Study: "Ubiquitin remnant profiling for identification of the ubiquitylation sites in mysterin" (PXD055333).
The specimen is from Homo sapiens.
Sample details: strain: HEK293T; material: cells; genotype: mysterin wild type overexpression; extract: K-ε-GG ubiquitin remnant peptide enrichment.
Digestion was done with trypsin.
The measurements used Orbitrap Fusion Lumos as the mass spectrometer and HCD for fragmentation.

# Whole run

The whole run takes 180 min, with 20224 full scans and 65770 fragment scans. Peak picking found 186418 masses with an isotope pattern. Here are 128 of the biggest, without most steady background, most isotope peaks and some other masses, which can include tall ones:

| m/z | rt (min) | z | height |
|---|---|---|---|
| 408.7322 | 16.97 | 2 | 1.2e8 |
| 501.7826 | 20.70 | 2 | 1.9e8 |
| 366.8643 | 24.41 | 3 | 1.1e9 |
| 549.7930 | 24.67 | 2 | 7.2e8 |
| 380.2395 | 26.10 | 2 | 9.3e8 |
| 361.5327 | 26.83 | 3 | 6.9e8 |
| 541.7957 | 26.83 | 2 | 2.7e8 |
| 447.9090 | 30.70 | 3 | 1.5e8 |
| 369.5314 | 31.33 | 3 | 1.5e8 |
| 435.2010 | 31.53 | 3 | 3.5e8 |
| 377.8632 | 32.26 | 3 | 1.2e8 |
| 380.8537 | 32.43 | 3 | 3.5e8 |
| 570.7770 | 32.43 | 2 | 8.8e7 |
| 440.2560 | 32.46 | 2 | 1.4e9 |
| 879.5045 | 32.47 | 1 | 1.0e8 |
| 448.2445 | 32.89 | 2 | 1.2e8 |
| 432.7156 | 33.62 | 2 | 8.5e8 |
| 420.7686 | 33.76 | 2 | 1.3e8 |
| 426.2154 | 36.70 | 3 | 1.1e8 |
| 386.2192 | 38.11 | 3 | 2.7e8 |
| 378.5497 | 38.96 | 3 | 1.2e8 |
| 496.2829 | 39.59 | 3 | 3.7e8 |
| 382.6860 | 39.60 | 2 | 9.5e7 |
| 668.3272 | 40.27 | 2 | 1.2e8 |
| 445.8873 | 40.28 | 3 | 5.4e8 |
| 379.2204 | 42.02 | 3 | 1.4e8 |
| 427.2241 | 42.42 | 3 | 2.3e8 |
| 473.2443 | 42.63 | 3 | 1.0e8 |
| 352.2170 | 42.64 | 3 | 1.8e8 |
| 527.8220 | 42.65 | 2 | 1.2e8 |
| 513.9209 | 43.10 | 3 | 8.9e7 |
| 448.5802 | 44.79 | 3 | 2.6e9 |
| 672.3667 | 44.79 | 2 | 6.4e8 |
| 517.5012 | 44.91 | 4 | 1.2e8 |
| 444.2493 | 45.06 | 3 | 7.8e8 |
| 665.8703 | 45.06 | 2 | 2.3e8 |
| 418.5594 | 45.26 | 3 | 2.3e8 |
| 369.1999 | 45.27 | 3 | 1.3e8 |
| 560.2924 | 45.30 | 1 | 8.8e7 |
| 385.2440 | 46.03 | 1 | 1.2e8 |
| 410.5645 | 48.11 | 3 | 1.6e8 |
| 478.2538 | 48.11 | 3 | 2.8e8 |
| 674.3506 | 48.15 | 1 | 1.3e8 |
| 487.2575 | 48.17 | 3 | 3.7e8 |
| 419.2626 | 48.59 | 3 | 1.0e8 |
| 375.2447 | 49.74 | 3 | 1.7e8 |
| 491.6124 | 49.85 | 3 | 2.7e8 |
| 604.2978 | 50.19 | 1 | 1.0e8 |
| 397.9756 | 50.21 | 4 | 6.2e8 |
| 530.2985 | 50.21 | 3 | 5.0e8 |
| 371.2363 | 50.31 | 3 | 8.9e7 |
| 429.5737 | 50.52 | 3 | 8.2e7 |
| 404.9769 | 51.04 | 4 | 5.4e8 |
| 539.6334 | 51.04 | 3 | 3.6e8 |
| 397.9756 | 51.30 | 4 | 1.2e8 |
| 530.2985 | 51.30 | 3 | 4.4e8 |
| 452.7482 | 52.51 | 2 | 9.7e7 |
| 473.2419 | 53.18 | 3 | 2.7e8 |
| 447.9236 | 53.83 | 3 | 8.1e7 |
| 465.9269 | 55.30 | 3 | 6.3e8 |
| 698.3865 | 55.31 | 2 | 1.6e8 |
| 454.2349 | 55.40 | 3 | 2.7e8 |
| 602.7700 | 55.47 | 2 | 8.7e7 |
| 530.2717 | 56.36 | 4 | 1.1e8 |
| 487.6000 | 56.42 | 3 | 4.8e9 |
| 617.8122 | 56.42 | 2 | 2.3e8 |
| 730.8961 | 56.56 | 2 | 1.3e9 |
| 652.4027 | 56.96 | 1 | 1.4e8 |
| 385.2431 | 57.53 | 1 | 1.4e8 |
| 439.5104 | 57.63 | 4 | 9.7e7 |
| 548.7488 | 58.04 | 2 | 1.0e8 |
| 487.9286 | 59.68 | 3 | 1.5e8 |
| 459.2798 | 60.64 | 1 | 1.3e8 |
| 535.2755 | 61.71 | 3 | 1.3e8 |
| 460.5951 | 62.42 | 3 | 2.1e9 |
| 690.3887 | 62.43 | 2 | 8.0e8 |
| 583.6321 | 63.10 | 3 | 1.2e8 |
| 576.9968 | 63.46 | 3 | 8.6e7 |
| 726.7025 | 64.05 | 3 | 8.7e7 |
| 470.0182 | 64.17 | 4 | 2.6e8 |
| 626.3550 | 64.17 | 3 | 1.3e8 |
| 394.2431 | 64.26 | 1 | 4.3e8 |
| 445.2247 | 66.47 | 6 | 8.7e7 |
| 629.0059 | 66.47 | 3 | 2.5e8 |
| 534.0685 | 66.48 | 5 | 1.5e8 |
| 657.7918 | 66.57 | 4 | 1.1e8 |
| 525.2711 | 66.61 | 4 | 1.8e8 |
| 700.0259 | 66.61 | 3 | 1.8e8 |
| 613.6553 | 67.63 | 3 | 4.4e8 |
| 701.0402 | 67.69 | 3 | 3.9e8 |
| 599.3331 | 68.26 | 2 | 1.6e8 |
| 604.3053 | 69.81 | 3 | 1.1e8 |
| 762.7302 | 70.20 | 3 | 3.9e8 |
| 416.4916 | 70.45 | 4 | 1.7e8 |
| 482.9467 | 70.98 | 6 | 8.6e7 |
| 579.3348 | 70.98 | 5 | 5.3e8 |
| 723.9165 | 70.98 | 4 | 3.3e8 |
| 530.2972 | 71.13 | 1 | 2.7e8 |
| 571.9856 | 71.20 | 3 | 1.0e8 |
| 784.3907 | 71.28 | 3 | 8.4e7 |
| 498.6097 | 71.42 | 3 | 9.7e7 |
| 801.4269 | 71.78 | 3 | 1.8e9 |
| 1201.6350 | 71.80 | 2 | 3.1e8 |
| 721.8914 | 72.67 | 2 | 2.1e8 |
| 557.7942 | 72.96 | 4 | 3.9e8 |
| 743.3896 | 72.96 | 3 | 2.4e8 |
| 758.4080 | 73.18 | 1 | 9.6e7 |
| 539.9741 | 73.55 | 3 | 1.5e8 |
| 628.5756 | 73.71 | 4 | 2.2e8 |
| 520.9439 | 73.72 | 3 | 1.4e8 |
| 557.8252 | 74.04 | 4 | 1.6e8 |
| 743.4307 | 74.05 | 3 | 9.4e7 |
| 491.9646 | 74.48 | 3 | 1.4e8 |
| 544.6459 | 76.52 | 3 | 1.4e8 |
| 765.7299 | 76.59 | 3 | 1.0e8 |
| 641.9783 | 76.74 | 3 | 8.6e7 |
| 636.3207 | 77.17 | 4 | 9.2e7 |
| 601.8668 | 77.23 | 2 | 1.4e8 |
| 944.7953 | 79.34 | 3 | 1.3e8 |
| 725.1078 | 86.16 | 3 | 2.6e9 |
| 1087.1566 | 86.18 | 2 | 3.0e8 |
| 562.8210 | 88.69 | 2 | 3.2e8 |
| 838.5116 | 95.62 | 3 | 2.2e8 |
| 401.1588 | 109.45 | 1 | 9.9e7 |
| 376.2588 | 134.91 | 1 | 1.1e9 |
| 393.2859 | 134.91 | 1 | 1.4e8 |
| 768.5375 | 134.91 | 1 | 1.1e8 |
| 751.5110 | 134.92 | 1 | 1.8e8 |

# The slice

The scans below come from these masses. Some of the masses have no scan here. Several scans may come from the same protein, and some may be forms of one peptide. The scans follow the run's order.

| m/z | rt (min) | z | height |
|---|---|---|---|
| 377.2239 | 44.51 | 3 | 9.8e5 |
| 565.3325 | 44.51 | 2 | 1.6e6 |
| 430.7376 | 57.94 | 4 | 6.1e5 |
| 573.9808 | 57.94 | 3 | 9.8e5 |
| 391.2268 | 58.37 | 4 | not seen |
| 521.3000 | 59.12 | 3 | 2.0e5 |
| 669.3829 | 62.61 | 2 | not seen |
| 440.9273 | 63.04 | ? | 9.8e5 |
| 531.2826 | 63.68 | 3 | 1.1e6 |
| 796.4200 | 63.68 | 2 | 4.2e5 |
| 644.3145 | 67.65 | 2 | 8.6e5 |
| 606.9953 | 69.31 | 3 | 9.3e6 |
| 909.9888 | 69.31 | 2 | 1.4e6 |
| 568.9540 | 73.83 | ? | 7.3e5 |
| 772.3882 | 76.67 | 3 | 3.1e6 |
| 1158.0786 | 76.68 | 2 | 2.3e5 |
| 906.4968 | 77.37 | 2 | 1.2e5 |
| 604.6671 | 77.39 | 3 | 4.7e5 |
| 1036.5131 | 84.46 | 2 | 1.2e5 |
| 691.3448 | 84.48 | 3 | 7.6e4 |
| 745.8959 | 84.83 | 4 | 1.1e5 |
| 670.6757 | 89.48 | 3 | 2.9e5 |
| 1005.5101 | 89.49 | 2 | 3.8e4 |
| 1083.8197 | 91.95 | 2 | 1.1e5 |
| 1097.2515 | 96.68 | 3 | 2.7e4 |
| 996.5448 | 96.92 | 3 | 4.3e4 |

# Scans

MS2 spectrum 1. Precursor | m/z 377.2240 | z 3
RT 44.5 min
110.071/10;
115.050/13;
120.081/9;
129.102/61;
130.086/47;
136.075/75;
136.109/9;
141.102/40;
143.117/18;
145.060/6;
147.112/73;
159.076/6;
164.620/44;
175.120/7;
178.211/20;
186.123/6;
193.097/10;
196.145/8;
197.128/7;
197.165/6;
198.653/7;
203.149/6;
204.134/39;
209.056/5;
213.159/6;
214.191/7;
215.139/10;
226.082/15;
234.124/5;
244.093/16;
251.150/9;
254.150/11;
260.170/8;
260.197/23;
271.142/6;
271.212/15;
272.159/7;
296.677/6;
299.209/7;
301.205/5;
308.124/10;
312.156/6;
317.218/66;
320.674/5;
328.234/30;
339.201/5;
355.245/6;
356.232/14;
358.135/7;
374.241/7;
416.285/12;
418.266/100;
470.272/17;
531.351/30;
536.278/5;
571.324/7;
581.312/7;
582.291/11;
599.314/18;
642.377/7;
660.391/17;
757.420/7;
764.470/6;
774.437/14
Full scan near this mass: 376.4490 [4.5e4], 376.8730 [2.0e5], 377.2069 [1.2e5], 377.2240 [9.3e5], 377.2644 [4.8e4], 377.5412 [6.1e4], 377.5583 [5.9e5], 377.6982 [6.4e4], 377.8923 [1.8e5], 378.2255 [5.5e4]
Peptide: K[GG]INELTGIK, 0.99
From: 26S proteasome regulatory subunit 7 (PSMC2, P35998)
Peak annotations:
* 129.102 = y1-H2O
* 130.086 = y1-NH3
* 147.112 = y1
* 159.076 = internal TG
* 197.128 = internal LT-H2O
* 215.139 = internal LT
* 226.082 = internal NE-H2O
* 244.093 = internal NE
* 254.150 = internal LTG-H2O
* 260.197 = y2
* 272.159 = internal LTG
* 299.209 = y3-H2O
* 317.218 = y3
* 328.234 = a2
* 339.201 = b2-NH3
* 356.232 = b2
* 418.266 = y4
* 470.272 = b3
* 531.351 = y5
* 571.324 = a4
* 582.291 = b4-NH3
* 599.314 = b4
* 642.377 = y6-H2O
* 660.391 = y6
* 774.437 = y7

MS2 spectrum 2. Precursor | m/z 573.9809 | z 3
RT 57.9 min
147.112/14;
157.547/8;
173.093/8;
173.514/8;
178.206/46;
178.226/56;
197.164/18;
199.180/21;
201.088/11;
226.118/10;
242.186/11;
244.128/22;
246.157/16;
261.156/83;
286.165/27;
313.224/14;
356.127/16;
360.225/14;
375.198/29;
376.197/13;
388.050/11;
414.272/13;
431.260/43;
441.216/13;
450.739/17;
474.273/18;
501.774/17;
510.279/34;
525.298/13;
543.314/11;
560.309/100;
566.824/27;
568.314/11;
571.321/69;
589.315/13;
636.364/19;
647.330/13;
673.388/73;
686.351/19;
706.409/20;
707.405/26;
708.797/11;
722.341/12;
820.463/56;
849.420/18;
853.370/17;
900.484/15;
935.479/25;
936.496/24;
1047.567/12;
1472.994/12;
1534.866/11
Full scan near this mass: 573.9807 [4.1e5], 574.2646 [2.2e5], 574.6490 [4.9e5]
Peptide: KIATEK[GG]DFLEAVNK, 0.99
From: 26S proteasome regulatory subunit 7 (PSMC2, P35998)
Peak annotations:
* 147.112 = y1
* 173.093 = internal AT
* 201.088 = internal EA
* 242.186 = b2
* 244.128 = y2-NH3
* 261.156 = y2
* 313.224 = b3
* 360.225 = y3
* 414.272 = b4
* 431.260 = y4
* 450.739 = b7++
* 525.298 = b5-H2O
* 543.314 = b5
* 560.309 = y5
* 568.314 = precursor-NH3+++
* 589.315 = y9++
* 673.388 = y6
* 820.463 = y7
* 900.484 = b7
* 935.479 = y8
* 1047.567 = b8

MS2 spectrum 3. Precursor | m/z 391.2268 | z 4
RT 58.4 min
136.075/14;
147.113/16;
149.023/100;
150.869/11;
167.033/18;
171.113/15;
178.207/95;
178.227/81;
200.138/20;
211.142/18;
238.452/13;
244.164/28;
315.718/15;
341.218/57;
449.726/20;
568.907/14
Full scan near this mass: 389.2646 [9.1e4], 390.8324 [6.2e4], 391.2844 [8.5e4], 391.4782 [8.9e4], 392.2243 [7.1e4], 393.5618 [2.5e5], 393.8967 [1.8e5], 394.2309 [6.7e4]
Peptide: NK[GG]YQIHIPLPPK, 0.90
From: 26S proteasome regulatory subunit 7 (PSMC2, P35998)
Peak annotations:
* 136.075 = Y immonium
* 147.113 = y1
* 171.113 = y3++
* 244.164 = y2
* 341.218 = y3
* 449.726 = b6++

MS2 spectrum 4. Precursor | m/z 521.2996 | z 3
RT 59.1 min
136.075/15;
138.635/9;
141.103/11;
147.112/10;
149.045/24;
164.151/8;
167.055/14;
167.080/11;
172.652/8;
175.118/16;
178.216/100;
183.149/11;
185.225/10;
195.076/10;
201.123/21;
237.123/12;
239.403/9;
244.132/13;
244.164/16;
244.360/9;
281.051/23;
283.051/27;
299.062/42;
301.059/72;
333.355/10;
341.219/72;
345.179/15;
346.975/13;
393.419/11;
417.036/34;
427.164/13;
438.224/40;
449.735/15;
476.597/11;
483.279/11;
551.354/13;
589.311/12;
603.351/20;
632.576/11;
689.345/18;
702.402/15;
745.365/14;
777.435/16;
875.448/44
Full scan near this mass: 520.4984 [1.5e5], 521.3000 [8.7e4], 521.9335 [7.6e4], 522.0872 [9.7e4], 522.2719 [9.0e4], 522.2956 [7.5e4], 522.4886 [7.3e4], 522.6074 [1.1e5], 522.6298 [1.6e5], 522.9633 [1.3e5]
Same neutral mass as scan 3, at another charge. The peaks in common include scan 3's b6++, y1, y2 and y3.
Peptide: NK[GG]YQIHIPLPPK, 0.99
From: 26S proteasome regulatory subunit 7 (PSMC2, P35998)
Peak annotations:
* 136.075 = Y immonium
* 147.112 = y1
* 244.164 = y2
* 341.219 = y3
* 449.735 = b6++
* 551.354 = y5
* 603.351 = y10++

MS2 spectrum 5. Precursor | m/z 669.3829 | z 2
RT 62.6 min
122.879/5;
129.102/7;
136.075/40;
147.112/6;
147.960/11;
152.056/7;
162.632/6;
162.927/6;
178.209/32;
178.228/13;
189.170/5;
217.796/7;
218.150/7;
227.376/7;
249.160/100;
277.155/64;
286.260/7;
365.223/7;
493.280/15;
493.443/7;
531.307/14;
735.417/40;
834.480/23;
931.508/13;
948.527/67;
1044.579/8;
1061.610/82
Peptide: YIINVK[GG]QFAK, 0.99
From: 26S proteasome regulatory subunit 7 (PSMC2, P35998)
Peak annotations:
* 129.102 = y1-H2O
* 136.075 = Y immonium
* 147.112 = y1
* 218.150 = y2
* 249.160 = a2
* 277.155 = b2
* 365.223 = y3
* 493.280 = y4
* 531.307 = y8++
* 735.417 = y5
* 834.480 = y6
* 931.508 = y7-NH3
* 948.527 = y7
* 1044.579 = y8-NH3
* 1061.610 = y8

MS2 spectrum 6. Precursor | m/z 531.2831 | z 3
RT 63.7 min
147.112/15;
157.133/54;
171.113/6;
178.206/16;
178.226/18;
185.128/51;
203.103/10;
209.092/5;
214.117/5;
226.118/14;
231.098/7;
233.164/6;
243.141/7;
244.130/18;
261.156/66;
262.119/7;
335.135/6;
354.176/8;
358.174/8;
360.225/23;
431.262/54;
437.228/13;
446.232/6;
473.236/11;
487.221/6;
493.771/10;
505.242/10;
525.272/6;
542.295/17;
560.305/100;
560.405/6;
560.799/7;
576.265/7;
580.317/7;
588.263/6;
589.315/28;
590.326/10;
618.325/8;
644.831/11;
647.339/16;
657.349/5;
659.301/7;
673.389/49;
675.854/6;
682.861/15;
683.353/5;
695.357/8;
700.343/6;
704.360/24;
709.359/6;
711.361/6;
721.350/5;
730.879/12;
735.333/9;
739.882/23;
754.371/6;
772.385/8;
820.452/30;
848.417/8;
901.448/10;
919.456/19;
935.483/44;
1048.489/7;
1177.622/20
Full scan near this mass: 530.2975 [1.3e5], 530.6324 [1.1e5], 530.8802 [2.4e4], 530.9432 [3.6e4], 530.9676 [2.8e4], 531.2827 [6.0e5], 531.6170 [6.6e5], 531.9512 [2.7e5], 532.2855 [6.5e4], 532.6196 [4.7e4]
Relative to scan 2, this peptide measures about 128.09 Da lighter. Recurring here: that scan's y2, y3, y4, y5, y6, y7, y8 and y9++. Moved by the same mass: scan 2's b3 to 185.128 (b2 here), b7 to 772.385 (b6 here), b8 to 919.456 (b7 here).
Peptide: IATEK[GG]DFLEAVNK, 0.99
From: 26S proteasome regulatory subunit 7 (PSMC2, P35998)
Peak annotations:
* 147.112 = y1
* 157.133 = a2
* 171.113 = internal AV
* 185.128 = b2
* 203.103 = internal TE-CO
* 214.117 = internal VN
* 231.098 = internal TE
* 244.130 = y2-NH3
* 261.156 = y2
* 358.174 = internal K[GG]D
* 360.225 = y3
* 431.262 = y4
* 473.236 = internal TEK[GG]
* 505.242 = internal K[GG]DF
* 542.295 = y5-H2O
* 560.305 = y5
* 588.263 = internal TEK[GG]D
* 589.315 = y9++
* 618.325 = internal K[GG]DFL
* 644.831 = y10-H2O++
* 673.389 = y6
* 695.357 = y11-H2O++
* 704.360 = y11++
* 730.879 = y12-H2O++
* 739.882 = y12++
* 754.371 = b6-H2O
* 772.385 = b6
* 820.452 = y7
* 901.448 = b7-H2O
* 919.456 = b7
* 935.483 = y8
* 1177.622 = y9

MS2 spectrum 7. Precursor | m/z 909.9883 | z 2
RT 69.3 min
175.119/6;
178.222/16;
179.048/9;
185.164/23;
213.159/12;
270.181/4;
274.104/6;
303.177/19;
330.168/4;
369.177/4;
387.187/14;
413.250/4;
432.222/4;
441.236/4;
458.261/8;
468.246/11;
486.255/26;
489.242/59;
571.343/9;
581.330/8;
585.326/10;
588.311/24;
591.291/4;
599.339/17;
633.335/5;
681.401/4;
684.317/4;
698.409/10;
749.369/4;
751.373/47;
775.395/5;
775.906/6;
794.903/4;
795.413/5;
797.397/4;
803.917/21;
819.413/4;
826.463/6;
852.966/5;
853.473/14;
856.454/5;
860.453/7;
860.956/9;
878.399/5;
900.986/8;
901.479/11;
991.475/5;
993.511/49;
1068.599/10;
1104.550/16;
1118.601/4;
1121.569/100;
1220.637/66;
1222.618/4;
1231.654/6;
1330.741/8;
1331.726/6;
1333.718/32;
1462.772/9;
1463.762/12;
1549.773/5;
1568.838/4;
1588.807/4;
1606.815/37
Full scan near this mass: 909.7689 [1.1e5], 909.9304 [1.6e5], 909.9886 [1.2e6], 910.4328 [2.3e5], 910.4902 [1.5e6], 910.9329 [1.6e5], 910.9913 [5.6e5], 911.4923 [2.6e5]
Peptide: VIGSELVQK[GG]YVGEGAR, 0.99
From: 26S proteasome regulatory subunit 7 (PSMC2, P35998)
Peak annotations:
* 175.119 = y1
* 185.164 = a2
* 213.159 = b2
* 270.181 = b3
* 274.104 = internal GSE
* 303.177 = y3
* 330.168 = internal SEL
* 387.187 = internal IGSE
* 432.222 = y4
* 458.261 = a5
* 468.246 = b5-H2O
* 486.255 = b5
* 489.242 = y5
* 571.343 = a6
* 581.330 = b6-H2O
* 588.311 = y6
* 599.339 = b6
* 633.335 = internal VQK[GG]Y
* 698.409 = b7
* 751.373 = y7
* 775.395 = y13++
* 794.903 = y14-H2O++
* 803.917 = y14++
* 826.463 = b8
* 860.453 = y15++
* 860.956 = y15++ M+1
* 900.986 = precursor-H2O++
* 901.479 = precursor-NH3++
* 993.511 = y8
* 1068.599 = b9
* 1104.550 = y9-NH3
* 1121.569 = y9
* 1220.637 = y10
* 1231.654 = b10
* 1330.741 = b11
* 1333.718 = y11
* 1462.772 = y12
* 1588.807 = y14-H2O
* 1606.815 = y14

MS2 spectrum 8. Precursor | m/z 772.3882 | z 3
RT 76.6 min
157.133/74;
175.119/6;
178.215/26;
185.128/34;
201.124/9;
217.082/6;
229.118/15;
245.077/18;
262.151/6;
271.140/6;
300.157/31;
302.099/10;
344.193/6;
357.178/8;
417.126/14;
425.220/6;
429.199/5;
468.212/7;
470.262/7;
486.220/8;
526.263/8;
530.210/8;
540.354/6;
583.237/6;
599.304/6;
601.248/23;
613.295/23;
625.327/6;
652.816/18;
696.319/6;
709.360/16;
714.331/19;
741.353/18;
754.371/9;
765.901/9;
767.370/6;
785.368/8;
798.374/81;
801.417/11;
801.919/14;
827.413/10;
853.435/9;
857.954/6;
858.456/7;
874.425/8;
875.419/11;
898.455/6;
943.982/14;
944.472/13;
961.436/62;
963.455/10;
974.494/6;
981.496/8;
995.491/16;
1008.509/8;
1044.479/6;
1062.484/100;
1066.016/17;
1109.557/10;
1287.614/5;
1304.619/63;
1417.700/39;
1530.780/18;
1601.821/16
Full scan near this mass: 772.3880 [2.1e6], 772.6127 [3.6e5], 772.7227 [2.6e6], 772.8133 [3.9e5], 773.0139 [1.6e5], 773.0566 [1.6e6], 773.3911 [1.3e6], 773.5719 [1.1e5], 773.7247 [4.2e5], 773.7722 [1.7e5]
Peptide: ALDEGDIALLK[GG]TYGQSTYSR, 0.99
From: 26S proteasome regulatory subunit 7 (PSMC2, P35998)
Peak annotations:
* 157.133 = a2
* 175.119 = y1
* 185.128 = b2
* 201.124 = internal LD-CO
* 217.082 = internal DE-CO
* 229.118 = internal LD
* 245.077 = internal DE
* 262.151 = y2
* 300.157 = b3
* 302.099 = internal DEG
* 344.193 = internal K[GG]T
* 357.178 = internal GDIA
* 417.126 = internal DEGD
* 425.220 = y3
* 429.199 = b4
* 468.212 = b5-H2O
* 486.220 = b5
* 526.263 = y4
* 540.354 = internal ALLK[GG]
* 583.237 = b6-H2O
* 601.248 = b6
* 613.295 = y5
* 652.816 = y10++
* 696.319 = b7-H2O
* 709.360 = y11++
* 714.331 = b7
* 741.353 = y6
* 765.901 = y12++
* 785.368 = b8
* 798.374 = y7
* 801.417 = y13++
* 801.919 = y13++ M+1
* 857.954 = y14++
* 858.456 = y14++ M+1
* 898.455 = b9
* 943.982 = y16++
* 961.436 = y8
* 1008.509 = y17++
* 1044.479 = y9-H2O
* 1062.484 = y9
* 1066.016 = y18++
* 1287.614 = y10-NH3
* 1304.619 = y10
* 1417.700 = y11
* 1530.780 = y12
* 1601.821 = y13

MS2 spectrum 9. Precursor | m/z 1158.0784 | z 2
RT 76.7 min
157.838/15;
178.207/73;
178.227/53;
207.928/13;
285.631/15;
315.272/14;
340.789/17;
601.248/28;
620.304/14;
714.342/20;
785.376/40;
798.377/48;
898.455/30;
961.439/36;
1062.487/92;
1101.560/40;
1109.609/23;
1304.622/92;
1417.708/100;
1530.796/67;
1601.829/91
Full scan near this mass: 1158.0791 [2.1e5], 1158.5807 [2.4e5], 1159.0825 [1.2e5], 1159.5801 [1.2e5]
Same neutral mass as scan 8, at another charge and at about the same time. Recurring here: scan 8's b9, y7, y8, y9, y10, y11, y12 and y13.
Peptide: ALDEGDIALLK[GG]TYGQSTYSR, 0.90
From: 26S proteasome regulatory subunit 7 (PSMC2, P35998)
Peak annotations:
* 601.248 = b6
* 785.376 = b8
* 798.377 = y7
* 898.455 = b9
* 961.439 = y8
* 1062.487 = y9
* 1304.622 = y10
* 1417.708 = y11
* 1530.796 = y12
* 1601.829 = y13

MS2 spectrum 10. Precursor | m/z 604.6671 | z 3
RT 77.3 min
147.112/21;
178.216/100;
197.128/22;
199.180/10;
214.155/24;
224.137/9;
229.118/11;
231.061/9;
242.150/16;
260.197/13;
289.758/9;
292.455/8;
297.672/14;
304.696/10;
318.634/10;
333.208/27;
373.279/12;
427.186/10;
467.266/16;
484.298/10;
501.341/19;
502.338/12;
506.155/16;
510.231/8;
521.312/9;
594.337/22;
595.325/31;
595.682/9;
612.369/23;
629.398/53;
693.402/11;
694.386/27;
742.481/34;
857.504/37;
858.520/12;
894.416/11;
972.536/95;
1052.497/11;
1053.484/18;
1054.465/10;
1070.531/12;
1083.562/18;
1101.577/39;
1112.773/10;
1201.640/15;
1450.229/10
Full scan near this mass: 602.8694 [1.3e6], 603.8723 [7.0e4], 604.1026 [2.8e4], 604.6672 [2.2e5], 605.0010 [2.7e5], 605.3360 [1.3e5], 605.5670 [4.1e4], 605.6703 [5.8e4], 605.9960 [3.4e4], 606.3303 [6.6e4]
Peptide: QIK[GG]QVEDDIQQLLK, 0.99
From: 26S proteasome regulatory subunit 7 (PSMC2, P35998)
Peak annotations:
* 147.112 = y1
* 214.155 = a2
* 224.137 = b2-H2O
* 229.118 = internal VE
* 231.061 = internal DD
* 242.150 = b2
* 260.197 = y2
* 297.672 = b4-H2O++
* 373.279 = y3
* 467.266 = b3-NH3
* 501.341 = y4
* 594.337 = b4-H2O
* 595.325 = b4-NH3
* 612.369 = y5-NH3
* 629.398 = y5
* 693.402 = b5-H2O
* 694.386 = b5-NH3
* 742.481 = y6
* 857.504 = y7
* 972.536 = y8
* 1052.497 = b8-H2O
* 1053.484 = b8-NH3
* 1083.562 = y9-H2O
* 1101.577 = y9

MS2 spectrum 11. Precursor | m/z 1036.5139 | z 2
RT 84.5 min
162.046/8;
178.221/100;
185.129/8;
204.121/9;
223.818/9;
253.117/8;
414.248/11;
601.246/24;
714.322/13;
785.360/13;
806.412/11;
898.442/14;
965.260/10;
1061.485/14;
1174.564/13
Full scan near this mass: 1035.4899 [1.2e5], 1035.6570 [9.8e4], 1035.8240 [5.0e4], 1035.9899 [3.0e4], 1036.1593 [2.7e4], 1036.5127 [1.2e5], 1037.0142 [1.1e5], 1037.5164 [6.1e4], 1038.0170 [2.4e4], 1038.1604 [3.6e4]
Against scan 9, the neutral mass is about 243.13 Da lighter. Shared peaks include scan 9's b6, b8 and b9. Shifted by that mass: that scan's y10 to 1061.485 (y8 here), y11 to 1174.564 (y9 here).
Peptide: ALDEGDIALLK[GG]TYGQSTY, 0.90
From: 26S proteasome regulatory subunit 7 (PSMC2, P35998)
Peak annotations:
* 185.129 = b2
* 601.246 = b6
* 714.322 = b7
* 785.360 = b8
* 898.442 = b9
* 1061.485 = y8
* 1174.564 = y9

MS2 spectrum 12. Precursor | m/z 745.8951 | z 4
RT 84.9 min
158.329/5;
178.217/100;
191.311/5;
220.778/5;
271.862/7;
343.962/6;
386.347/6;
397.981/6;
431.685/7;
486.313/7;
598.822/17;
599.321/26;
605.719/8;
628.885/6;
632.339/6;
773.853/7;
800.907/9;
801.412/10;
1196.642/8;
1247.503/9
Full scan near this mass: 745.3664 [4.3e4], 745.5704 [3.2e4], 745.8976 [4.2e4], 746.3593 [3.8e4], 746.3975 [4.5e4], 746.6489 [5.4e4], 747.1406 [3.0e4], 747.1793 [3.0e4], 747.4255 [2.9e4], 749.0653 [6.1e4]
Peptide: K[GG]INELTGIKESDTGLAPPALWDLAADK, 0.55; another sequence or form, 0.45
From: 26S proteasome regulatory subunit 7 (PSMC2, P35998), if the peptide is right
Peak annotations:
* 598.822 = y11++
* 599.321 = b4
* 800.907 = b14++
* 801.412 = b14++ M+1
* 1196.642 = y11

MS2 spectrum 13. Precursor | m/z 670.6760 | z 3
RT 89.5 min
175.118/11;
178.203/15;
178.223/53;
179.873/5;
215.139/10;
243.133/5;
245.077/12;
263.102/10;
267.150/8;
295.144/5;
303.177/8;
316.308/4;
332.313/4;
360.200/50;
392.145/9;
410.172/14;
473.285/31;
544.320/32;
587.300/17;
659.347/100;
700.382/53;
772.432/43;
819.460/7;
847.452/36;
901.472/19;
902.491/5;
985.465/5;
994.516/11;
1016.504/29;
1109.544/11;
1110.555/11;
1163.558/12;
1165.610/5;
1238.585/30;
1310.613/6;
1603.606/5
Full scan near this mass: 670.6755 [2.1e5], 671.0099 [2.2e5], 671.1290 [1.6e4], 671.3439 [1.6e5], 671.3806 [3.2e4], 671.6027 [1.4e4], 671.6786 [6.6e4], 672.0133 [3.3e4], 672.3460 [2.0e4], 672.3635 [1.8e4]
Peptide: K[GG]AC[Carbamidomethyl]LIFFDEIDAIGGAR, 0.99
From: 26S proteasome regulatory subunit 7 (PSMC2, P35998)
Peak annotations:
* 175.118 = y1
* 215.139 = internal EI-CO
* 243.133 = internal EI
* 245.077 = internal DE
* 263.102 = internal FD
* 267.150 = internal FF-CO
* 295.144 = internal FF
* 303.177 = y3
* 360.200 = y4
* 392.145 = internal FDE
* 410.172 = internal FFD
* 473.285 = y5
* 544.320 = y6
* 587.300 = b4
* 659.347 = y7
* 700.382 = b5
* 772.432 = y8
* 819.460 = a6
* 847.452 = b6
* 901.472 = y9
* 994.516 = b7
* 1016.504 = y10
* 1109.544 = b8
* 1110.555 = b8 M+1
* 1163.558 = y11
* 1238.585 = b9

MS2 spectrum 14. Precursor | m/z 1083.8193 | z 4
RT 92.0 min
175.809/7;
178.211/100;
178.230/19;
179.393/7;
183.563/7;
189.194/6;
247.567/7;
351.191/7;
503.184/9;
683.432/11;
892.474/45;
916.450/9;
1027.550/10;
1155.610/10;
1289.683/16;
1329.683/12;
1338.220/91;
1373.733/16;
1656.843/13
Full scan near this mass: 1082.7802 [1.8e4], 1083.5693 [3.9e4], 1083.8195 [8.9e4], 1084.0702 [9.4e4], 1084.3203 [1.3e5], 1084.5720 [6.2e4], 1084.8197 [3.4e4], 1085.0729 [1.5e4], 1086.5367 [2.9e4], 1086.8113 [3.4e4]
Peptide: INELTGIK[GG]ESDTGLAPPALWDLAADKQTLQSEQPLQVAR selected as M+1, 0.60; another sequence or form, 0.40
From: 26S proteasome regulatory subunit 7 (PSMC2, P35998), if the peptide is right
Peak annotations:
* 892.474 = y24+++
* 1027.550 = y9
* 1155.610 = y10
* 1289.683 = y23++
* 1329.683 = b36+++
* 1338.220 = y24++
* 1373.733 = y25++
* 1656.843 = b15

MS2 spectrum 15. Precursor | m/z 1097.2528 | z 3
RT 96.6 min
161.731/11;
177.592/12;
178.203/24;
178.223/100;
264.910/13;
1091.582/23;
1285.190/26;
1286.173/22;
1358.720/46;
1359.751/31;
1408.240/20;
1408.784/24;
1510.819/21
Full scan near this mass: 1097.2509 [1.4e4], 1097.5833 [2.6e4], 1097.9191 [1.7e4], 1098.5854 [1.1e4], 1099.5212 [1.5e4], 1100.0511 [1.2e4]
Peptide: no reliable match

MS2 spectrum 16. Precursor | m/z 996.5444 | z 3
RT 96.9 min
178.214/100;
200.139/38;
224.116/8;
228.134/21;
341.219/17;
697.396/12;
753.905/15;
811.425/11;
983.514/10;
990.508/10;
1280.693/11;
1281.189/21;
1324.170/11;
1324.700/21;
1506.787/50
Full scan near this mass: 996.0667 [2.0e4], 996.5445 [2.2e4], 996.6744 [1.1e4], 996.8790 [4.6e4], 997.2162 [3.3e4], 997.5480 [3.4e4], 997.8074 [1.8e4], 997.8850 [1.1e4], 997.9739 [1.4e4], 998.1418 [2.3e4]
Peptide: NLISPDLGVVFLNVPENLK[GG]NPEPNIK, 0.60; another sequence or form, 0.40
From: Microtubule-associated protein 1B (MAP1B, P46821), if the peptide is right
Peak annotations:
* 200.139 = a2
* 228.134 = b2
* 341.219 = b3
* 697.396 = y6
* 753.905 = y12++
* 811.425 = y7
* 1280.693 = y10
* 1506.787 = y12

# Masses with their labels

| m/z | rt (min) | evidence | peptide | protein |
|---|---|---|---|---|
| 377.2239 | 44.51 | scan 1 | K[GG]INELTGIK | PSMC2 |
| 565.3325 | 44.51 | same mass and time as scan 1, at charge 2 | K[GG]INELTGIK | PSMC2 |
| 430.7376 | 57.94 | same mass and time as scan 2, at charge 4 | KIATEK[GG]DFLEAVNK | PSMC2 |
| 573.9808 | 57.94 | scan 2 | KIATEK[GG]DFLEAVNK | PSMC2 |
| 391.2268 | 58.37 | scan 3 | NK[GG]YQIHIPLPPK | PSMC2 |
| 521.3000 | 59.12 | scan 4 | NK[GG]YQIHIPLPPK | PSMC2 |
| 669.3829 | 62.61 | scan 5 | YIINVK[GG]QFAK | PSMC2 |
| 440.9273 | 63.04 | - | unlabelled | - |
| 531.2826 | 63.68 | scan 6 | IATEK[GG]DFLEAVNK | PSMC2 |
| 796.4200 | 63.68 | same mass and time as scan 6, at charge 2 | IATEK[GG]DFLEAVNK | PSMC2 |
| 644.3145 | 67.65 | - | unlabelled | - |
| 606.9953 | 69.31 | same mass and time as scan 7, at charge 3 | VIGSELVQK[GG]YVGEGAR | PSMC2 |
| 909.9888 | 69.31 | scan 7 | VIGSELVQK[GG]YVGEGAR | PSMC2 |
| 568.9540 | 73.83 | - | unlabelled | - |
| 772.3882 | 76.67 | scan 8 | ALDEGDIALLK[GG]TYGQSTYSR | PSMC2 |
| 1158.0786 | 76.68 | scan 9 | ALDEGDIALLK[GG]TYGQSTYSR | PSMC2 |
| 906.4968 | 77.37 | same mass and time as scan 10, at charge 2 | QIK[GG]QVEDDIQQLLK | PSMC2 |
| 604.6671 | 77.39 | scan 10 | QIK[GG]QVEDDIQQLLK | PSMC2 |
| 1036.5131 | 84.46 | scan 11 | ALDEGDIALLK[GG]TYGQSTY | PSMC2 |
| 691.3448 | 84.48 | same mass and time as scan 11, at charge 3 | ALDEGDIALLK[GG]TYGQSTY | PSMC2 |
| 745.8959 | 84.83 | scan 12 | K[GG]INELTGIKESDTGLAPPALWDLAADK (uncertain) | PSMC2, if the peptide is right |
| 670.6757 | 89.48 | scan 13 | K[GG]AC[Carbamidomethyl]LIFFDEIDAIGGAR | PSMC2 |
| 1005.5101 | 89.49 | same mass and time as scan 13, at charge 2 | K[GG]AC[Carbamidomethyl]LIFFDEIDAIGGAR | PSMC2 |
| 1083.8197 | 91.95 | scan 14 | INELTGIK[GG]ESDTGLAPPALWDLAADKQTLQSEQPLQVAR selected as M+1 (uncertain) | PSMC2, if the peptide is right |
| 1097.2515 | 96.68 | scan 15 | unlabelled | - |
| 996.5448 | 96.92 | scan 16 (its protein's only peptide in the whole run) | NLISPDLGVVFLNVPENLK[GG]NPEPNIK (uncertain) | MAP1B, if the peptide is right (rests on one peptide) |

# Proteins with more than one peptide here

- Scans 1, 2, 3, 4, 5, 6, 7, 8, 9, 10, 11 and 13: 10 peptides of 26S proteasome regulatory subunit 7 (PSMC2, P35998). These scans cover residues 24-66, 111-120, 145-156, 240-255, 268-284 and 402-415 of its 433 residues. Scans 12 and 14 may belong here too.